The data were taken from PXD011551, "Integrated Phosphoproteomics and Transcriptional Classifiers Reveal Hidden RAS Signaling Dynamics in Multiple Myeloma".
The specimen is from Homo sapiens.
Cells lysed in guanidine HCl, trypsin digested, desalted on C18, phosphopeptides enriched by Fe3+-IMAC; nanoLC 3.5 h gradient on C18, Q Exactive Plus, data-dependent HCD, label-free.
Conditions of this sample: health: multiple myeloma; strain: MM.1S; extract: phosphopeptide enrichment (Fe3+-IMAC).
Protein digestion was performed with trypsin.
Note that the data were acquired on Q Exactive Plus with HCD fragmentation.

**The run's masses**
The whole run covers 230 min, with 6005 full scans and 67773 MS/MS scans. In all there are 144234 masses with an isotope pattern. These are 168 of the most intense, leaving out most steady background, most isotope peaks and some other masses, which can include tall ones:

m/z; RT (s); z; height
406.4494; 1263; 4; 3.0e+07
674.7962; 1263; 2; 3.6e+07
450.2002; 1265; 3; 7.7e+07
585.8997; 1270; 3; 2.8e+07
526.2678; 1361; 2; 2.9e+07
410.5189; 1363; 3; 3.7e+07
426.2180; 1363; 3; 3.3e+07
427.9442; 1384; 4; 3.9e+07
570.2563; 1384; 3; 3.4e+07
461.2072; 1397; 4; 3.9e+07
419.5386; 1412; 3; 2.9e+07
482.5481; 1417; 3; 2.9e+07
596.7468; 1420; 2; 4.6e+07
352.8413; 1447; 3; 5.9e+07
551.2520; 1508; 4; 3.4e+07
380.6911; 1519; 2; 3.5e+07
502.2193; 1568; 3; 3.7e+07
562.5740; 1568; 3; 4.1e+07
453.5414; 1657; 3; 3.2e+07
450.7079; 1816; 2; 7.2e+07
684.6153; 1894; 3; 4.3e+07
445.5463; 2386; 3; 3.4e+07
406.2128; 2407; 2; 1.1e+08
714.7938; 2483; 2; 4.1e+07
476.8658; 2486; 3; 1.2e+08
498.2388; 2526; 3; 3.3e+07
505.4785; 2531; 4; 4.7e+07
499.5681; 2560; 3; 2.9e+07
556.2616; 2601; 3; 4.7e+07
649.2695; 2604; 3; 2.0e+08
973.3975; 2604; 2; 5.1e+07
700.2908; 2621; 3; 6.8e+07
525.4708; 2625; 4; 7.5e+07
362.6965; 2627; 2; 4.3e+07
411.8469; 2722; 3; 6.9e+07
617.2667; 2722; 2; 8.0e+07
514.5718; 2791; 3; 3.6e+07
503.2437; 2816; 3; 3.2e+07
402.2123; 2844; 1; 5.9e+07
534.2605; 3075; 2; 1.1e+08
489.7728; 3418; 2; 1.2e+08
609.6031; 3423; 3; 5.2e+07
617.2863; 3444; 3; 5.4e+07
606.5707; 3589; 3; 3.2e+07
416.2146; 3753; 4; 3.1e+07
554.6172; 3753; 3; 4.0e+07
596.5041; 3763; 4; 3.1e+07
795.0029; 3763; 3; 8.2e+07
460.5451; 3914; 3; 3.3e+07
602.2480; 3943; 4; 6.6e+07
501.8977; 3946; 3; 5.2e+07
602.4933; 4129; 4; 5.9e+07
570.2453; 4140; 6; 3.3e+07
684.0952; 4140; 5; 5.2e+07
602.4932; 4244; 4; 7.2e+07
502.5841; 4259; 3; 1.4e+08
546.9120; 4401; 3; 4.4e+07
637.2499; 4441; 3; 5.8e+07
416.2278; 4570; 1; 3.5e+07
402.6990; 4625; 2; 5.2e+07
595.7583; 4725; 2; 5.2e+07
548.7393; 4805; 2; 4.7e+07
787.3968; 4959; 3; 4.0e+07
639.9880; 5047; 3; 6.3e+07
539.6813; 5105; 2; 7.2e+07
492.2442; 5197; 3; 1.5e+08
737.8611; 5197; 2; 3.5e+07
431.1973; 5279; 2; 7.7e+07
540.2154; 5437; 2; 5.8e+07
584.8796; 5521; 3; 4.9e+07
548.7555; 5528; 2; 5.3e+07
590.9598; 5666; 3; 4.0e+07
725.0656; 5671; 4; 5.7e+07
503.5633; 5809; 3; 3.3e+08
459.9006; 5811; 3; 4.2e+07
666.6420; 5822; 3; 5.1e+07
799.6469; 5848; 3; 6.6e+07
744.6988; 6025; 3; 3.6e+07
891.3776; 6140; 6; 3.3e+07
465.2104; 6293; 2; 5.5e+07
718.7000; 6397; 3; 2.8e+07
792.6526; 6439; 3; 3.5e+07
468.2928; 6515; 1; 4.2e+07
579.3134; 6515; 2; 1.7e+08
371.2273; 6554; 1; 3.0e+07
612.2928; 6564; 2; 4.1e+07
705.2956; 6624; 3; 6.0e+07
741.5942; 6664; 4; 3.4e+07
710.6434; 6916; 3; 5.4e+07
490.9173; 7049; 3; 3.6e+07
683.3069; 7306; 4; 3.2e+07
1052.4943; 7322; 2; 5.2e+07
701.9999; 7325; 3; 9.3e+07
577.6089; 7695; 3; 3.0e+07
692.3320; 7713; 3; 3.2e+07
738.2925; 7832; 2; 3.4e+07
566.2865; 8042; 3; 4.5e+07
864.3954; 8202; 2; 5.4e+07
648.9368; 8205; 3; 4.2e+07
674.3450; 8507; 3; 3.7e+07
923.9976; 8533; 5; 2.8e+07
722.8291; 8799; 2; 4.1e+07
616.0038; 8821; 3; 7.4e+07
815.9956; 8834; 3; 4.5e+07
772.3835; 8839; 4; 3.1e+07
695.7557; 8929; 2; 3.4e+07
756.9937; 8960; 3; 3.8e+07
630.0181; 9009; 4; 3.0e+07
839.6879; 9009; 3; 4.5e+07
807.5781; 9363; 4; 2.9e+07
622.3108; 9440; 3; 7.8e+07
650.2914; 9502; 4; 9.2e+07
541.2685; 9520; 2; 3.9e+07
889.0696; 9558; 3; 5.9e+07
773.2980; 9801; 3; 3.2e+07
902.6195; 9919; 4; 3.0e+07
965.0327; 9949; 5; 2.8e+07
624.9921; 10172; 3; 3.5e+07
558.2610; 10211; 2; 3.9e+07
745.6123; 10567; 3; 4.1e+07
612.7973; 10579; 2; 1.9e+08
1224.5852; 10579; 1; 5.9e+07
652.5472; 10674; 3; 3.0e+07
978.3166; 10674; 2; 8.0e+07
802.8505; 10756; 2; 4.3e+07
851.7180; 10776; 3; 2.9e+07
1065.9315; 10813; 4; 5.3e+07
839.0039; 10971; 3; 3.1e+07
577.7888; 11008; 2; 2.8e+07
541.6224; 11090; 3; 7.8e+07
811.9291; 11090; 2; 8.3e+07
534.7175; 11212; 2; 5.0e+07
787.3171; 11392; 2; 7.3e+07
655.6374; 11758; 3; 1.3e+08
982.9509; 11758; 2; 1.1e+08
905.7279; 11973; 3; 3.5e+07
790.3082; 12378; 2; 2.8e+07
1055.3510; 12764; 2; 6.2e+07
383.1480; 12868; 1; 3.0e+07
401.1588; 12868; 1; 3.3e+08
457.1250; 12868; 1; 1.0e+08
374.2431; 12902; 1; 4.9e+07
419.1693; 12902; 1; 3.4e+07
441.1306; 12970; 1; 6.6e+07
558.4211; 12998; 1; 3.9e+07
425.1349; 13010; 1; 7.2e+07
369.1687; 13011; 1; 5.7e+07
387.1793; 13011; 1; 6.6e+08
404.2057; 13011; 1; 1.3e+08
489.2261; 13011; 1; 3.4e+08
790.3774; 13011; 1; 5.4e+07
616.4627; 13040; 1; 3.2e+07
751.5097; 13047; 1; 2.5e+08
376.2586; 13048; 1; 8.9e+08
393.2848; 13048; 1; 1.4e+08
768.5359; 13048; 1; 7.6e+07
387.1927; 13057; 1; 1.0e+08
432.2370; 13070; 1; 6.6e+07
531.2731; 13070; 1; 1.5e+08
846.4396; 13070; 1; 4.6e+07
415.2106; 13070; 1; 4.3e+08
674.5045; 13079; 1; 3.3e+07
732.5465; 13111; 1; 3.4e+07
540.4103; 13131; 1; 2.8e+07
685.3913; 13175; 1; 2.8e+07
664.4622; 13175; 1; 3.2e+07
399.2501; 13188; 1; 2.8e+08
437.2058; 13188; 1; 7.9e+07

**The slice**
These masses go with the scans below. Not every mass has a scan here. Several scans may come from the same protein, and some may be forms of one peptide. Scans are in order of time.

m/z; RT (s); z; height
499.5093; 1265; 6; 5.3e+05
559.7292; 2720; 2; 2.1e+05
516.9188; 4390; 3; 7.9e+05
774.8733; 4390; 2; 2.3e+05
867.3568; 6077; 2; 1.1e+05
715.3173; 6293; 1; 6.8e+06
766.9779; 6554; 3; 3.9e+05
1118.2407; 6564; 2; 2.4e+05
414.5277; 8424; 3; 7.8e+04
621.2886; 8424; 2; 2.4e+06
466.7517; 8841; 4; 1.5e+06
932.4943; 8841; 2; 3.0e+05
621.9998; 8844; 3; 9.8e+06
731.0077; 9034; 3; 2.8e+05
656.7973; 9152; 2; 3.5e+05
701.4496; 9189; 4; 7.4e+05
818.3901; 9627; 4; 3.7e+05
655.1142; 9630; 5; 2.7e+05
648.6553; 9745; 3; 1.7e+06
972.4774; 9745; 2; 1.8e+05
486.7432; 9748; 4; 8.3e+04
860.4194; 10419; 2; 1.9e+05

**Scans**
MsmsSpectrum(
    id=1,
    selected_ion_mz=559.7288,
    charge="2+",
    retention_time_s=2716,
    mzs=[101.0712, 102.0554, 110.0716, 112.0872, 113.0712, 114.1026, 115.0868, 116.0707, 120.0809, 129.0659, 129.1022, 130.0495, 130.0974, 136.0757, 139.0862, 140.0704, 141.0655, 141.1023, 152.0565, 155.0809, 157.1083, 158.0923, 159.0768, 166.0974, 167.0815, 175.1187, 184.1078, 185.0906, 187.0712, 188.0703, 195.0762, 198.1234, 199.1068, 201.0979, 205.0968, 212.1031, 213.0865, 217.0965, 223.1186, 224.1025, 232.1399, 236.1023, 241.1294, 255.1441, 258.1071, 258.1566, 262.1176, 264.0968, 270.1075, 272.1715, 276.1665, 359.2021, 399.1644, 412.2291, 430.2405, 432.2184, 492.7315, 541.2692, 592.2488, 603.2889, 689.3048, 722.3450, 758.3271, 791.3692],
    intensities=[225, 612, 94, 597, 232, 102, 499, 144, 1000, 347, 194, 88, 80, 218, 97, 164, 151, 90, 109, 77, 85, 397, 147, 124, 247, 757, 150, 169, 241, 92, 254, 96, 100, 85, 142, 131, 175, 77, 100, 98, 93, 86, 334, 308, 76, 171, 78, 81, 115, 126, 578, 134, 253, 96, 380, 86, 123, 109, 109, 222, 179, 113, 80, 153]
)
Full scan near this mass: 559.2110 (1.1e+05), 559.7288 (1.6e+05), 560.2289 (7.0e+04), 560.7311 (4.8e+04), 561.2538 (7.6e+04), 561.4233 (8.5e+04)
Putative peptide: QTS(ph)YEASPR (probable, 95%)
Source protein: E3 ubiquitin-protein ligase RNF169 (RNF169, Q8NCN4)
Fragment matches:
175.1187,y(1) +R
272.1715,y(2) +P
359.2021,y(3) +S
430.2405,y(4) +A
722.3450,y(6) +YE
157.1083,y(1)-H2O
158.0923,y(1)-NH3
255.1441,y(2)-NH3
412.2291,y(4)-H2O
541.2692,y(5)-H2O
791.3692,y(7)-H3PO4
212.1031,b(2)-H2O
213.0865,b(2)-NH3
101.0712,a(1)
102.0554,immonium E
112.0872,immonium R-NH3
136.0757,immonium Y

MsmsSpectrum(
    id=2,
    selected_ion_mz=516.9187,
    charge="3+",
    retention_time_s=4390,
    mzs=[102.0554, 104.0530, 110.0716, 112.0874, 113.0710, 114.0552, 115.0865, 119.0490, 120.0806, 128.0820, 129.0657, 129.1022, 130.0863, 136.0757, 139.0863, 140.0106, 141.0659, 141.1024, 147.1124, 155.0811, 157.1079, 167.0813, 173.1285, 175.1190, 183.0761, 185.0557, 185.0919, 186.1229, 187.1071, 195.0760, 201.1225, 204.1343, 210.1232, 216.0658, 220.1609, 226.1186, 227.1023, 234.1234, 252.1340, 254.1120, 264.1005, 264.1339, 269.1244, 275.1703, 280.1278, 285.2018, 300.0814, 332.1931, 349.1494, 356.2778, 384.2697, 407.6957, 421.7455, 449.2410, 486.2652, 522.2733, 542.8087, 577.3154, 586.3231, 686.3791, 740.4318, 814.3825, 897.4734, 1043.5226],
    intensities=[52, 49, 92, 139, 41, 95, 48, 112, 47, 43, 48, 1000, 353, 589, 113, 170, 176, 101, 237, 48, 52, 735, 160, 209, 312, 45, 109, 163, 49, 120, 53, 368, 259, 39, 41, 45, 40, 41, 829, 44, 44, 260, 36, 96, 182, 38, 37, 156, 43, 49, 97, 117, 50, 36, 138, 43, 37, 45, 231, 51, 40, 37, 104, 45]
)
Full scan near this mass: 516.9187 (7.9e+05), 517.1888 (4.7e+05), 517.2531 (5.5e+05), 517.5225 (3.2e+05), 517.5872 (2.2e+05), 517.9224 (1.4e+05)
Putative peptide: (ac)-AS(ph)PSLERPEKGAGK (confident, 99%)
Source protein: KRR1 small subunit processome component homolog (KRR1, Q13601)
Fragment matches:
147.1124,y(1) +K
204.1343,y(2) +G
275.1703,y(3) +A
332.1931,y(4) +G
686.3791,y(7) +PEK
421.7455,y(8)²⁺ +R
486.2652,y(9)²⁺ +E
542.8087,y(10)²⁺ +L
586.3231,y(11)²⁺ +S
114.0552,b(1) +(ac)-A
129.1022,y(1)-H2O
130.0863,y(1)-NH3
186.1229,y(2)-H2O
187.1071,y(2)-NH3
577.3154,y(11)-H2O²⁺
183.0761,b(2)-H3PO4
280.1278,b(3)-H3PO4
102.0554,immonium E
112.0874,immonium R-NH3

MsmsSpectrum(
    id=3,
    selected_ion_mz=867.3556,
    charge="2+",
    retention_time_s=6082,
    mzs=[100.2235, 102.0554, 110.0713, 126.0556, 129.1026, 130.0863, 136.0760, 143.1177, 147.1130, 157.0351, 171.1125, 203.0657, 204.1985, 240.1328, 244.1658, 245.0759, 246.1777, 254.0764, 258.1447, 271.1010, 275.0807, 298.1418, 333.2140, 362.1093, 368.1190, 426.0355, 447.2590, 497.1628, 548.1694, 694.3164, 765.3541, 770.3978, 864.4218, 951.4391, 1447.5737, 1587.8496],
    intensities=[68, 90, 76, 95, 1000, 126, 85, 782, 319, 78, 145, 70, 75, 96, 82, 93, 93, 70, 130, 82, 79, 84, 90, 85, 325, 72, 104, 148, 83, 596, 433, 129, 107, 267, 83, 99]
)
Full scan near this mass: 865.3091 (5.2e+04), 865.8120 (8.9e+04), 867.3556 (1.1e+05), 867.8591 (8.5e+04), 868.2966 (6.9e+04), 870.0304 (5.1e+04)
Putative peptide: GISS(ph)DNESVASC(cam)NSVK (likely, 75%); alternatively GIS(ph)SDNESVASC(cam)NSVK (unlikely, 15%); alternatively GISSDNES(ph)VASC(cam)NSVK (unlikely, 10%)
The peaks do not settle the modification site.
Source protein: Neuron navigator 2 (NAV2, Q8IVL1)
Fragment matches, taking the likeliest candidate:
147.1130,y(1) +K
246.1777,y(2) +V
333.2140,y(3) +S
447.2590,y(4) +N
694.3164,y(6) +SC(cam)
765.3541,y(7) +A
864.4218,y(8) +V
951.4391,y(9) +S
171.1125,b(2) +GI
258.1447,b(3) +S
129.1026,y(1)-H2O
130.0863,y(1)-NH3
240.1328,b(3)-H2O
143.1177,a(2)
275.0807,int C(cam)N
362.1093,int SC(cam)N
368.1190,int ISS(ph)
102.0554,immonium E

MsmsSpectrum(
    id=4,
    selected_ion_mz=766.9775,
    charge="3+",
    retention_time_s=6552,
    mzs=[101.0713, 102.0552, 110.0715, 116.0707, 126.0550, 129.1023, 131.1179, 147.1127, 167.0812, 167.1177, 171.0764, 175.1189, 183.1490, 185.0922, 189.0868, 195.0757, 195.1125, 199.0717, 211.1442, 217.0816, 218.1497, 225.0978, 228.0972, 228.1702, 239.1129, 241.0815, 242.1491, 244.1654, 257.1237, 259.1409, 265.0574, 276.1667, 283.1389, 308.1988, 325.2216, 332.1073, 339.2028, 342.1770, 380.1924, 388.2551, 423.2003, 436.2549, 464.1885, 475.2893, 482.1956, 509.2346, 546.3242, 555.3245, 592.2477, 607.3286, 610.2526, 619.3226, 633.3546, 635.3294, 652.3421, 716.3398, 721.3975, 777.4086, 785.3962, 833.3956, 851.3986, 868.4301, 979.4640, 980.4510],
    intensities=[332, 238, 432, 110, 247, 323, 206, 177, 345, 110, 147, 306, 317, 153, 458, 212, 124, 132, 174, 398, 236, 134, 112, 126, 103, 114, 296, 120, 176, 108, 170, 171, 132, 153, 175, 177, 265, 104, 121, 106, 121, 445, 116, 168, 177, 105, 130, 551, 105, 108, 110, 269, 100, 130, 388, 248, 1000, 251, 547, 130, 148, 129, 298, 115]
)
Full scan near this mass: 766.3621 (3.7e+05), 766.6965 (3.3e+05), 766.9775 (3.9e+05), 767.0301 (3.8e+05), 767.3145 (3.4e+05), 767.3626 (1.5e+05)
Putative peptide: SEDPPGQEAGS(ph)EEEGSSASGLAK (probable, 85%); alternatively SEDPPGQEAGSEEEGS(ph)SASGLAK (unlikely, 5%)
The peaks do not settle the modification site.
Source protein: Clustered mitochondria protein homolog (CLUH, O75153)
Fragment matches, taking the likeliest candidate:
147.1127,y(1) +K
218.1497,y(2) +A
388.2551,y(4) +GL
475.2893,y(5) +S
546.3242,y(6) +A
633.3546,y(7) +S
777.4086,y(9) +GS
217.0816,b(2) +SE
332.1073,b(3) +D
129.1023,y(1)-H2O
199.0717,b(2)-H2O
189.0868,a(2)
101.0713,immonium Q
102.0552,immonium E

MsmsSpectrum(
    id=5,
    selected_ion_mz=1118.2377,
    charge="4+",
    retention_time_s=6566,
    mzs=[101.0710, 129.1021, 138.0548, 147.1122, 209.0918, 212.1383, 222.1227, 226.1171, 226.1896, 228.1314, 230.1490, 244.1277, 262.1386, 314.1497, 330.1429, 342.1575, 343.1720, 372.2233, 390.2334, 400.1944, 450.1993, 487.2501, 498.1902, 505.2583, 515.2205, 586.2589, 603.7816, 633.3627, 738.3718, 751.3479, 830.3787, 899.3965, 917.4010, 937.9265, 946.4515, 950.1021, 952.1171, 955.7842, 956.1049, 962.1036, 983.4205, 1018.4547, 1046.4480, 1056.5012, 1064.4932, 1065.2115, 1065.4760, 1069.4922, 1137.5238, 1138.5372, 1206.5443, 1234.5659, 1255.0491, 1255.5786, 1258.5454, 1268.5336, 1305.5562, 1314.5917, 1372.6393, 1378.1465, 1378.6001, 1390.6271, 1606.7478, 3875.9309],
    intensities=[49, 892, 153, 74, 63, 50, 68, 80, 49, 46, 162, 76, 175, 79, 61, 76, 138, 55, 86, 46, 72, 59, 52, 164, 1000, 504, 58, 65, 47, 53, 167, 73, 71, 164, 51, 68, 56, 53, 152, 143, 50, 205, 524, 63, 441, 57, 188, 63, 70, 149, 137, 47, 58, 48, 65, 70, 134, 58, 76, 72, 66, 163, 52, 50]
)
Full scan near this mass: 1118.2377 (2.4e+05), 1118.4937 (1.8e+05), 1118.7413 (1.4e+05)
Putative peptide: no reliable match

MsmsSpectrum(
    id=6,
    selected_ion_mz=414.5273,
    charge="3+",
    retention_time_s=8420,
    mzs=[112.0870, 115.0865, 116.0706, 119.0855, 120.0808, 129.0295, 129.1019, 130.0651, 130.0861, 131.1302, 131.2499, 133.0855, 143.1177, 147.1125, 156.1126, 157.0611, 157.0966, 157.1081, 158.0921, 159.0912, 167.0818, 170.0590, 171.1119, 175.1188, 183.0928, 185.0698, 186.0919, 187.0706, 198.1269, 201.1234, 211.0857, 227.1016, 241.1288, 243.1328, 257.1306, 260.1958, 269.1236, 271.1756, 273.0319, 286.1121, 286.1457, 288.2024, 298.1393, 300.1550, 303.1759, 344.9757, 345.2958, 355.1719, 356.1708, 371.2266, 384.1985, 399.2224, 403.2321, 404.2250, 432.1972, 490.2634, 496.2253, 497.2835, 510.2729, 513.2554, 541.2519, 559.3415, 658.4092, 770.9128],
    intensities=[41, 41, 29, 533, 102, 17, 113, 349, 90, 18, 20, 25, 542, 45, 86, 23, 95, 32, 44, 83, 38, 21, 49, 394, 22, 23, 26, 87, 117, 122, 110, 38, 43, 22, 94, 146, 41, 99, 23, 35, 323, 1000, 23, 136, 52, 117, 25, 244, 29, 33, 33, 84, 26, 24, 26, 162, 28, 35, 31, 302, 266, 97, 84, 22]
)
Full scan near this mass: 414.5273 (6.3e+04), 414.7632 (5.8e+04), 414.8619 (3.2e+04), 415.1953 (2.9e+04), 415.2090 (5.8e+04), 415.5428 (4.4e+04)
Putative peptide: RES(ph)WISDIR (confident, 99%)
Source protein: Coronin-7 (CORO7, P57737)
Fragment matches:
175.1188,y(1) +R
288.2024,y(2) +I
403.2321,y(3) +D
490.2634,y(4) +S
286.1457,b(2) +RE
157.1081,y(1)-H2O
158.0921,y(1)-NH3
271.1756,y(2)-NH3
269.1236,b(2)-NH3
355.1719,b(3)-H3PO4
541.2519,b(4)-H3PO4
112.0870,immonium R-NH3
159.0912,immonium W

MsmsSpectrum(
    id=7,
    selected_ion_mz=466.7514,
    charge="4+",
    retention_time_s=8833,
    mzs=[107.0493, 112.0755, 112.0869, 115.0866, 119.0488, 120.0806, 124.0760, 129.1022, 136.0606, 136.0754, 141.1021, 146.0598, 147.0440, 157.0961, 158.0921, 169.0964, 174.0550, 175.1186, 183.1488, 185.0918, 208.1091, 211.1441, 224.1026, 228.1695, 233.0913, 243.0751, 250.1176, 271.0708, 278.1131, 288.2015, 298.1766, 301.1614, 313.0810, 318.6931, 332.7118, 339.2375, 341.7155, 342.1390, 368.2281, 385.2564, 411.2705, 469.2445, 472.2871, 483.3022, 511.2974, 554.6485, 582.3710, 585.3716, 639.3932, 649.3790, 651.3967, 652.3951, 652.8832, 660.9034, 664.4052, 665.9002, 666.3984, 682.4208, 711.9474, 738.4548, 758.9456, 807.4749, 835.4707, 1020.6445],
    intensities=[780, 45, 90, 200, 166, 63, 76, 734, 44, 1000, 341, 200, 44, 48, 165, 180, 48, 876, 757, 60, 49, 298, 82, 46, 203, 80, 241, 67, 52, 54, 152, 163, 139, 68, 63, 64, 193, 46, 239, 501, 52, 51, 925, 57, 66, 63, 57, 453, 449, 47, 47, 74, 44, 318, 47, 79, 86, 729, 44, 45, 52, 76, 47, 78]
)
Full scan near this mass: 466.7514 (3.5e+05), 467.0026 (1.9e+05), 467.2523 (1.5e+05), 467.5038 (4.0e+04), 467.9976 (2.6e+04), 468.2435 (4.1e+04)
Putative peptide: NYS(ph)VGSRPLKPLSPLR (probable, 95%)
Source protein: 6-phosphofructo-2-kinase/fructose-2,6-bisphosphatase 2 (PFKFB2, O60825)
Fragment matches:
175.1186,y(1) +R
288.2015,y(2) +L
385.2564,y(3) +P
472.2871,y(4) +S
585.3716,y(5) +L
682.4208,y(6) +P
341.7155,y(6)²⁺
1020.6445,y(9) +PLK
660.9034,y(12)²⁺ +GSR
278.1131,b(2) +NY
158.0921,y(1)-NH3
368.2281,y(3)-NH3
664.4052,y(6)-H2O
332.7118,y(6)-H2O²⁺
652.3951,y(12)-NH3²⁺
250.1176,a(2)
129.1022,int VG-CO
157.0961,int VG
183.1488,int PL-CO
185.0918,int SP
211.1441,int PL
298.1766,int PLS
301.1614,int GSR
339.2375,int PLK
112.0869,immonium R-NH3
136.0754,immonium Y

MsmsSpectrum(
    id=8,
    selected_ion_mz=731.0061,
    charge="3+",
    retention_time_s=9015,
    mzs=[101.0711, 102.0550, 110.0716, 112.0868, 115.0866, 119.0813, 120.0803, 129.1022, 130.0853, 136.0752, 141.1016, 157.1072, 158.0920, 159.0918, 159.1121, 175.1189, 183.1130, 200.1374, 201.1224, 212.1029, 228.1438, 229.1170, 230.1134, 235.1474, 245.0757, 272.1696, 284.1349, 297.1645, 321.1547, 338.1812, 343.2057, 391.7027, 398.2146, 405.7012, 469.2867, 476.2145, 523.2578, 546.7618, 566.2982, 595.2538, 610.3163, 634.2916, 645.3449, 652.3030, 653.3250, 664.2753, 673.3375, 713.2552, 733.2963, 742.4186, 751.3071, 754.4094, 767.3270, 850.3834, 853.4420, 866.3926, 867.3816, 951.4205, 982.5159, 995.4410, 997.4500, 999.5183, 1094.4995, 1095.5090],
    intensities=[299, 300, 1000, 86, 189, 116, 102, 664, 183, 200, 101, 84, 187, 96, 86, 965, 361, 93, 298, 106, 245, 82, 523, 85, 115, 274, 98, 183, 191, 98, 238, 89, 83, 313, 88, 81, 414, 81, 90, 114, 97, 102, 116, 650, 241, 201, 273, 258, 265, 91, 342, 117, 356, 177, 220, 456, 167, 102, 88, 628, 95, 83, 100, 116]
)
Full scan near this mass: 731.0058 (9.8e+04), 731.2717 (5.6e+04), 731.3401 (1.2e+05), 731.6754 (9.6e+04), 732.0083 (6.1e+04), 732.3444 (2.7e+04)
Putative peptide: RAS(ph)TVSSVTQVEVDENAYR (probable, 90%); alternatively RAST(ph)VSSVTQVEVDENAYR (unlikely, 5%)
The peaks do not settle the modification site.
Source protein: Neuroepithelial cell-transforming gene 1 protein (NET1, Q7Z628)
Fragment matches, taking the likeliest candidate:
175.1189,y(1) +R
338.1812,y(2) +Y
523.2578,y(4) +NA
652.3030,y(5) +E
767.3270,y(6) +D
866.3926,y(7) +V
995.4410,y(8) +E
1094.4995,y(9) +V
228.1438,b(2) +RA
595.2538,b(5) +S(ph)TV
157.1072,y(1)-H2O
158.0920,y(1)-NH3
321.1547,y(2)-NH3
634.2916,y(5)-H2O
297.1645,b(3)-H3PO4
398.2146,b(4)-H3PO4
664.2753,b(6)-H2O
751.3071,b(7)-H2O
850.3834,b(8)-H2O
951.4205,b(9)-H2O
476.2145,b(9)-H2O²⁺
999.5183,b(10)-H3PO4
183.1130,int TV-H2O
201.1224,int TV
212.1029,int TQ-H2O
229.1170,int VE
230.1134,int TQ
245.0757,int DE
101.0711,immonium Q
102.0550,immonium E
112.0868,immonium R-NH3
136.0752,immonium Y
1095.5090,y(9)+i

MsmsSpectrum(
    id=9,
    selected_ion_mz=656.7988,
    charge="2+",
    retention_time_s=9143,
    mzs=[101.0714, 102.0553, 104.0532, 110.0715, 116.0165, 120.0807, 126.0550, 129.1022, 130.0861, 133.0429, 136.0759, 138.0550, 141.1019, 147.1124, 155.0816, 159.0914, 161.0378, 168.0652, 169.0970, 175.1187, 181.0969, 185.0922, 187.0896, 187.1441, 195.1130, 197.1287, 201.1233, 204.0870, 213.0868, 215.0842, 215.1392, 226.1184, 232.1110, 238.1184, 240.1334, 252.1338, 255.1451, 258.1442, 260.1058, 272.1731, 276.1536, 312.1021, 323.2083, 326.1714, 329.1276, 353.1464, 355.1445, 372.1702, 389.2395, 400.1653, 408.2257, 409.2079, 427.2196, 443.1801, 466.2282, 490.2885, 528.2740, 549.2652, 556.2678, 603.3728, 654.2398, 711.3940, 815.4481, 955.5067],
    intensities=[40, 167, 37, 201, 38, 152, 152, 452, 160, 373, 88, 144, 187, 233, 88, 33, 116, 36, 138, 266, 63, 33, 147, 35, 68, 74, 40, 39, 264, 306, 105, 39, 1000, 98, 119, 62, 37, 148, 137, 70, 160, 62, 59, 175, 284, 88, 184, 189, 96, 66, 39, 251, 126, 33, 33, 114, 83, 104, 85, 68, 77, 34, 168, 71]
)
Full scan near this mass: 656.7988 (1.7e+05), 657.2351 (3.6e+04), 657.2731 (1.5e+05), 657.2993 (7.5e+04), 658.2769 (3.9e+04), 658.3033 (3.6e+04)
Putative peptide: C(cam)VS(ph)APDLTIEK (confident, 99%)
Source protein: E3 ubiquitin-protein ligase RNF169 (RNF169, Q8NCN4)
Fragment matches:
147.1124,y(1) +K
276.1536,y(2) +E
389.2395,y(3) +I
490.2885,y(4) +T
603.3728,y(5) +L
815.4481,y(7) +PD
408.2257,y(7)²⁺
260.1058,b(2) +C(cam)V
129.1022,y(1)-H2O
130.0861,y(1)-NH3
258.1442,y(2)-H2O
955.5067,y(9)-H3PO4
329.1276,b(3)-H3PO4
400.1653,b(4)-H3PO4
133.0429,a(1)
232.1110,a(2)
326.1714,int PDL
427.2196,int PDLT
102.0553,immonium E

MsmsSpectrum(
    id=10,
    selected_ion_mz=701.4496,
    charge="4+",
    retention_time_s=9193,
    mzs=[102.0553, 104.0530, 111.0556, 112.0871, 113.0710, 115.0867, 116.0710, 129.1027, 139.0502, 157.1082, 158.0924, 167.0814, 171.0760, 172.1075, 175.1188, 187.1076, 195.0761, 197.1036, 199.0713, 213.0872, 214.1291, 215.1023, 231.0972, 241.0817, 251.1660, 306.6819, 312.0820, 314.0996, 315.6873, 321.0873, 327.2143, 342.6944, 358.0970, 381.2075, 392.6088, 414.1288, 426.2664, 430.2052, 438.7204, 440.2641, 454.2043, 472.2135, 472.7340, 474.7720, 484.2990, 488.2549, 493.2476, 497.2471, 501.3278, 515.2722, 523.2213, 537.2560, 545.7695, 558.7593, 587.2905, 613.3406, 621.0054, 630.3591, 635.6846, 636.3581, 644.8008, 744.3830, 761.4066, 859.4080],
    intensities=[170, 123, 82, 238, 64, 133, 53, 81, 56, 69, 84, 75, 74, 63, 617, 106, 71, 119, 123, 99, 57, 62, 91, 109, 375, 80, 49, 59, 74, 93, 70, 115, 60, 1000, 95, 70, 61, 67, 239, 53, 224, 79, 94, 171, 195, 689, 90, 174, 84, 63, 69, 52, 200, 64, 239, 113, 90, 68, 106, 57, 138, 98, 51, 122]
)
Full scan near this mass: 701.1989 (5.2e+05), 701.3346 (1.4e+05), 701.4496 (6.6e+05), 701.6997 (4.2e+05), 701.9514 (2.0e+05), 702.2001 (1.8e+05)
Putative peptide: no confident match

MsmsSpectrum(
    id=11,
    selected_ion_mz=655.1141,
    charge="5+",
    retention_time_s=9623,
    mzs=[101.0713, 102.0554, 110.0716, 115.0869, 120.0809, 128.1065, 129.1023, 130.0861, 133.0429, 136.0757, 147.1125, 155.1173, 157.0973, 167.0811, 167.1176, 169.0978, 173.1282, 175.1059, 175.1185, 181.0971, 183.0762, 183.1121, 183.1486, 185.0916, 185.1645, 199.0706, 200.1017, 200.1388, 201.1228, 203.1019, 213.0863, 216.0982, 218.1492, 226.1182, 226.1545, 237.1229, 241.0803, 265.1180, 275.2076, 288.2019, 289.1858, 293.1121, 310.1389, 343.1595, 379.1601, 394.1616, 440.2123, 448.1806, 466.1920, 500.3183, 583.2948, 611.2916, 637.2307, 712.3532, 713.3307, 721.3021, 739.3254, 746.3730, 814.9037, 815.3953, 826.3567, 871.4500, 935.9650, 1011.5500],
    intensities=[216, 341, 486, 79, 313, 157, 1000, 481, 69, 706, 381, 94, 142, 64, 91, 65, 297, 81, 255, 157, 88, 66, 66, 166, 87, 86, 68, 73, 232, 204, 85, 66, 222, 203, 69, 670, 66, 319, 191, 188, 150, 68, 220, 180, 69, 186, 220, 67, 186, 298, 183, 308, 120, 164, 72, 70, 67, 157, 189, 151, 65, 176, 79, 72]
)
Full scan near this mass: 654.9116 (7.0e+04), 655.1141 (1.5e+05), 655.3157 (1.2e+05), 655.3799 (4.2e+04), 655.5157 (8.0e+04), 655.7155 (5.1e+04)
Putative peptide: TTGT(ph)PPDSSLVTYELHSRPEQDKFSQAAK selected as M+1 (likely, 75%); alternatively TTGTPPDS(ph)SLVTYELHSRPEQDKFSQAAK selected as M+1 (unlikely, 5%); alternatively other (unlikely, 20%)
The peaks do not settle the modification site.
Source protein: Dynactin subunit 2 (DCTN2, Q13561), if the peptide is right
Fragment matches, taking the likeliest candidate:
147.1125,y(1) +K
218.1492,y(2) +A
289.1858,y(3) +A
746.3730,y(13)²⁺
814.9037,y(14)²⁺ +H
871.4500,y(15)²⁺ +L
935.9650,y(16)²⁺ +E
712.3532,y(18)³⁺ +TY
203.1019,b(2) +TT
129.1023,y(1)-H2O
130.0861,y(1)-NH3
200.1388,y(2)-H2O
201.1228,y(2)-NH3
185.0916,b(2)-H2O
343.1595,b(4)-H3PO4
440.2123,b(5)-H3PO4
739.3254,b(8)-H3PO4
826.3567,b(9)-H3PO4
175.1059,a(2)
310.1389,int PPD
394.1616,int TYE
101.0713,immonium Q
102.0554,immonium E
110.0716,immonium H
120.0809,immonium F
136.0757,immonium Y

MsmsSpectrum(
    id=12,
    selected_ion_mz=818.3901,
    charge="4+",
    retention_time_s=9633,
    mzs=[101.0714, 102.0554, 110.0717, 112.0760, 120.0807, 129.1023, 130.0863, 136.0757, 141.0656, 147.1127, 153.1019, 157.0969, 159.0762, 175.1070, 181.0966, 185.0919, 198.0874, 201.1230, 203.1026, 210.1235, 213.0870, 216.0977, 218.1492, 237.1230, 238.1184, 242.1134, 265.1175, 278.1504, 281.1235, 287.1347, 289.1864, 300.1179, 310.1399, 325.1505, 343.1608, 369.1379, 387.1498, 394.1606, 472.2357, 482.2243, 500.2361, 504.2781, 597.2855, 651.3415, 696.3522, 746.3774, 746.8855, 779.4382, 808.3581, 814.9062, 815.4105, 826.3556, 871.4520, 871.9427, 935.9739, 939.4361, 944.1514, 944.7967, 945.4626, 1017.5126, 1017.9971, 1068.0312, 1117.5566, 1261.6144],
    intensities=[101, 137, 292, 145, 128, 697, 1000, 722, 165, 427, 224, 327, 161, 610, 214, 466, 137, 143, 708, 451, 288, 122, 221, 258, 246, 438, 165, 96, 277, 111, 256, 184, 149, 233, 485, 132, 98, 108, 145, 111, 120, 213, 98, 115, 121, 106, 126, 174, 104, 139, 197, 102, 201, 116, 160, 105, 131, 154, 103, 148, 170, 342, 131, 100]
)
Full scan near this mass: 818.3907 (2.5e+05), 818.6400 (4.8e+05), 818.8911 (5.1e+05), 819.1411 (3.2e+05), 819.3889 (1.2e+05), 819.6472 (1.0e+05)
Putative peptide: TTGT(ph)PPDSSLVTYELHSRPEQDKFSQAAK (possible, 50%); alternatively TTGTPPDS(ph)SLVTYELHSRPEQDKFSQAAK (unlikely, 25%); alternatively TTGTPPDSS(ph)LVTYELHSRPEQDKFSQAAK (unlikely, 15%)
The peaks do not settle the modification site.
Source protein: Dynactin subunit 2 (DCTN2, Q13561)
Fragment matches, taking the likeliest candidate:
147.1127,y(1) +K
218.1492,y(2) +A
289.1864,y(3) +A
504.2781,y(5) +SQ
651.3415,y(6) +F
779.4382,y(7) +K
746.3774,y(13)²⁺
814.9062,y(14)²⁺ +H
871.4520,y(15)²⁺ +L
935.9739,y(16)²⁺ +E
1017.5126,y(17)²⁺ +Y
1068.0312,y(18)²⁺ +T
1117.5566,y(19)²⁺ +V
944.1514,y(25)³⁺
203.1026,b(2) +TT
129.1023,y(1)-H2O
130.0863,y(1)-NH3
201.1230,y(2)-NH3
185.0919,b(2)-H2O
242.1134,b(3)-H2O
343.1608,b(4)-H3PO4
826.3556,b(9)-H3PO4
939.4361,b(10)-H3PO4
1261.6144,b(23)-H3PO4²⁺
175.1070,a(2)
141.0656,int TG-H2O
159.0762,int TG
198.0874,int SQ-H2O
213.0870,int PD
216.0977,int SQ
237.1230,int TY-CO
265.1175,int TY
287.1347,int SQA
300.1179,int PDS
310.1399,int PPD
387.1498,int PDSS
394.1606,int TYE
500.2361,int PDSSL
597.2855,int PPDSSL
101.0714,immonium Q
102.0554,immonium E
110.0717,immonium H
120.0807,immonium F
136.0757,immonium Y
746.8855,y(13)²⁺+i
815.4105,y(14)²⁺+i

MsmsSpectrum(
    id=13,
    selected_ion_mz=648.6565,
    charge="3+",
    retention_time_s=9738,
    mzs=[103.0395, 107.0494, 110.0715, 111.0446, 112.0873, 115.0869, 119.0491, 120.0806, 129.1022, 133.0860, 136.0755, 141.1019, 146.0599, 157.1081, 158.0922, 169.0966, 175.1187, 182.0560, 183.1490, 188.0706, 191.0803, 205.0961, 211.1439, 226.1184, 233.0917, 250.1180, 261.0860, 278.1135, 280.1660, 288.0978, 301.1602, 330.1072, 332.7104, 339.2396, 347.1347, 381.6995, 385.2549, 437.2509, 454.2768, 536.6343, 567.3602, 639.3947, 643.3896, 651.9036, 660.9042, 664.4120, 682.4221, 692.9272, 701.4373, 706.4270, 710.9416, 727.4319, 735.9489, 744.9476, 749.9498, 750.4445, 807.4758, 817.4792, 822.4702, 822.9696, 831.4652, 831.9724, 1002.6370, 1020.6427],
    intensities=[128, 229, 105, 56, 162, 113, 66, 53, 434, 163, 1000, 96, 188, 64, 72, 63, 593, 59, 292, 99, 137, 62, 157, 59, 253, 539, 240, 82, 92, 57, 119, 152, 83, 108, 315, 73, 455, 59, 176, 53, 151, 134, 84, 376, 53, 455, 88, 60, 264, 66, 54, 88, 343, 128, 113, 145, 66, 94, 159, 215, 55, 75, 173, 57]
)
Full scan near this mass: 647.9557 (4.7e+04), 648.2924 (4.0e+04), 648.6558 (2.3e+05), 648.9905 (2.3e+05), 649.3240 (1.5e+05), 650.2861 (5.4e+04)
Against scan 7, this peptide measures about 79.97 Da heavier. The peaks in common include scan 7's b(2), y(1) and y(3). Shifted by that mass, divided by the ion's charge: scan 7's y(6)²⁺ to 381.6995.
Putative peptide: NYS(ph)VGSRPLKPLS(ph)PLR (confident, 99%)
Source protein: 6-phosphofructo-2-kinase/fructose-2,6-bisphosphatase 2 (PFKFB2, O60825)
Fragment matches:
175.1187,y(1) +R
385.2549,y(3) +PL
381.6995,y(6)²⁺ +PLS(ph)
278.1135,b(2) +NY
157.1081,y(1)-H2O
158.0922,y(1)-NH3
454.2768,y(4)-H3PO4
567.3602,y(5)-H3PO4
664.4120,y(6)-H3PO4
332.7104,y(6)-H3PO4²⁺
1002.6370,y(9)-H3PO4
651.9036,y(12)-H3PO4²⁺
701.4373,y(13)-H3PO4²⁺
261.0860,b(2)-NH3
347.1347,b(3)-H3PO4
250.1180,a(2)
183.1490,int PL-CO
211.1439,int PL
301.1602,int GSR
339.2396,int PLK
112.0873,immonium R-NH3
136.0755,immonium Y

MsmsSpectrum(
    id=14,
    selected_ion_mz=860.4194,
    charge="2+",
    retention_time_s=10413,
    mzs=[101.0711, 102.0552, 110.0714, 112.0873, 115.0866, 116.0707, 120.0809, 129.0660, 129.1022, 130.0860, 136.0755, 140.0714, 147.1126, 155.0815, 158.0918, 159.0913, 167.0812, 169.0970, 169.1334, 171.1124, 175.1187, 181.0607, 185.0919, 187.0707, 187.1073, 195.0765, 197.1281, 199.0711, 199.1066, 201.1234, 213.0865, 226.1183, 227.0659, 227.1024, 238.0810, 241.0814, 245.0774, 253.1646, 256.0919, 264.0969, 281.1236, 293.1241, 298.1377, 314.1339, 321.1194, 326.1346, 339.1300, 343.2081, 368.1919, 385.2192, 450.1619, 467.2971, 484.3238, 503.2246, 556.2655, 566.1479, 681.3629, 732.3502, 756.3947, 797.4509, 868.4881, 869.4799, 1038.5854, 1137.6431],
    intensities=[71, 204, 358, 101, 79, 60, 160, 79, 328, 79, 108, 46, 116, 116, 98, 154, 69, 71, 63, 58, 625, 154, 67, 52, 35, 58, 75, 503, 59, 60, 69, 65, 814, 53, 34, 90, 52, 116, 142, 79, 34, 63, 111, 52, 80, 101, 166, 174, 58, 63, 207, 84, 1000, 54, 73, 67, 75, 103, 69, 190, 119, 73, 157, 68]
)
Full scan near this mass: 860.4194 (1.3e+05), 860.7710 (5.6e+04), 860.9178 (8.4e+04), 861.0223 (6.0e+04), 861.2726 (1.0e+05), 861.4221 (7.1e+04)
Putative peptide: QTS(ph)GEVGLAPTDPVLR (likely, 75%); alternatively QT(ph)SGEVGLAPTDPVLR (unlikely, 10%)
The peaks do not settle the modification site.
Source protein: E3 ubiquitin-protein ligase RNF169 (RNF169, Q8NCN4)
Fragment matches, taking the likeliest candidate:
175.1187,y(1) +R
484.3238,y(4) +PVL
797.4509,y(7) +PTD
868.4881,y(8) +A
1038.5854,y(10) +GL
158.0918,y(1)-NH3
467.2971,y(4)-NH3
213.0865,b(2)-NH3
566.1479,b(5)-NH3
101.0711,a(1)
314.1339,int PTD
102.0552,immonium E
112.0873,immonium R-NH3

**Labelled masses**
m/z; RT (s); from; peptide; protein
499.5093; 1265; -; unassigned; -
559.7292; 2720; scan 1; QTS(ph)YEASPR; RNF169
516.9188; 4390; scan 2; (ac)-AS(ph)PSLERPEKGAGK; KRR1
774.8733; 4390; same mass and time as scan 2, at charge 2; (ac)-AS(ph)PSLERPEKGAGK; KRR1
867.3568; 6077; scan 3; GISS(ph)DNESVASC(cam)NSVK (site uncertain); NAV2
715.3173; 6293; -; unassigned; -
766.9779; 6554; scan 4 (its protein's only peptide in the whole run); SEDPPGQEAGS(ph)EEEGSSASGLAK (site uncertain); CLUH (rests on one peptide)
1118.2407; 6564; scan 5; unassigned; -
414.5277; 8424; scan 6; RES(ph)WISDIR; CORO7
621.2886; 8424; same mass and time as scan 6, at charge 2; RES(ph)WISDIR; CORO7
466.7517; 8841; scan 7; NYS(ph)VGSRPLKPLSPLR; PFKFB2
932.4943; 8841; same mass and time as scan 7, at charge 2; NYS(ph)VGSRPLKPLSPLR; PFKFB2
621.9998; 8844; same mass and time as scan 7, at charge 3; NYS(ph)VGSRPLKPLSPLR; PFKFB2
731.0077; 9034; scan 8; RAS(ph)TVSSVTQVEVDENAYR (site uncertain); NET1
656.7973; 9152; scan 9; C(cam)VS(ph)APDLTIEK; RNF169
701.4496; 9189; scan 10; unassigned; -
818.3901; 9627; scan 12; TTGT(ph)PPDSSLVTYELHSRPEQDKFSQAAK (site uncertain); DCTN2
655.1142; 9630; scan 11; TTGT(ph)PPDSSLVTYELHSRPEQDKFSQAAK selected as M+1 (uncertain); DCTN2, if the peptide is right
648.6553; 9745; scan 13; NYS(ph)VGSRPLKPLS(ph)PLR; PFKFB2
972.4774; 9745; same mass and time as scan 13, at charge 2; NYS(ph)VGSRPLKPLS(ph)PLR; PFKFB2
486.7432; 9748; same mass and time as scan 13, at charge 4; NYS(ph)VGSRPLKPLS(ph)PLR; PFKFB2
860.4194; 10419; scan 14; QTS(ph)GEVGLAPTDPVLR (site uncertain); RNF169

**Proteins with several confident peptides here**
- Scans 1, 9 and 14: 3 peptides of E3 ubiquitin-protein ligase RNF169 (RNF169, Q8NCN4). These scans cover residues 337-347, 421-429 and 642-657 of its 708 residues.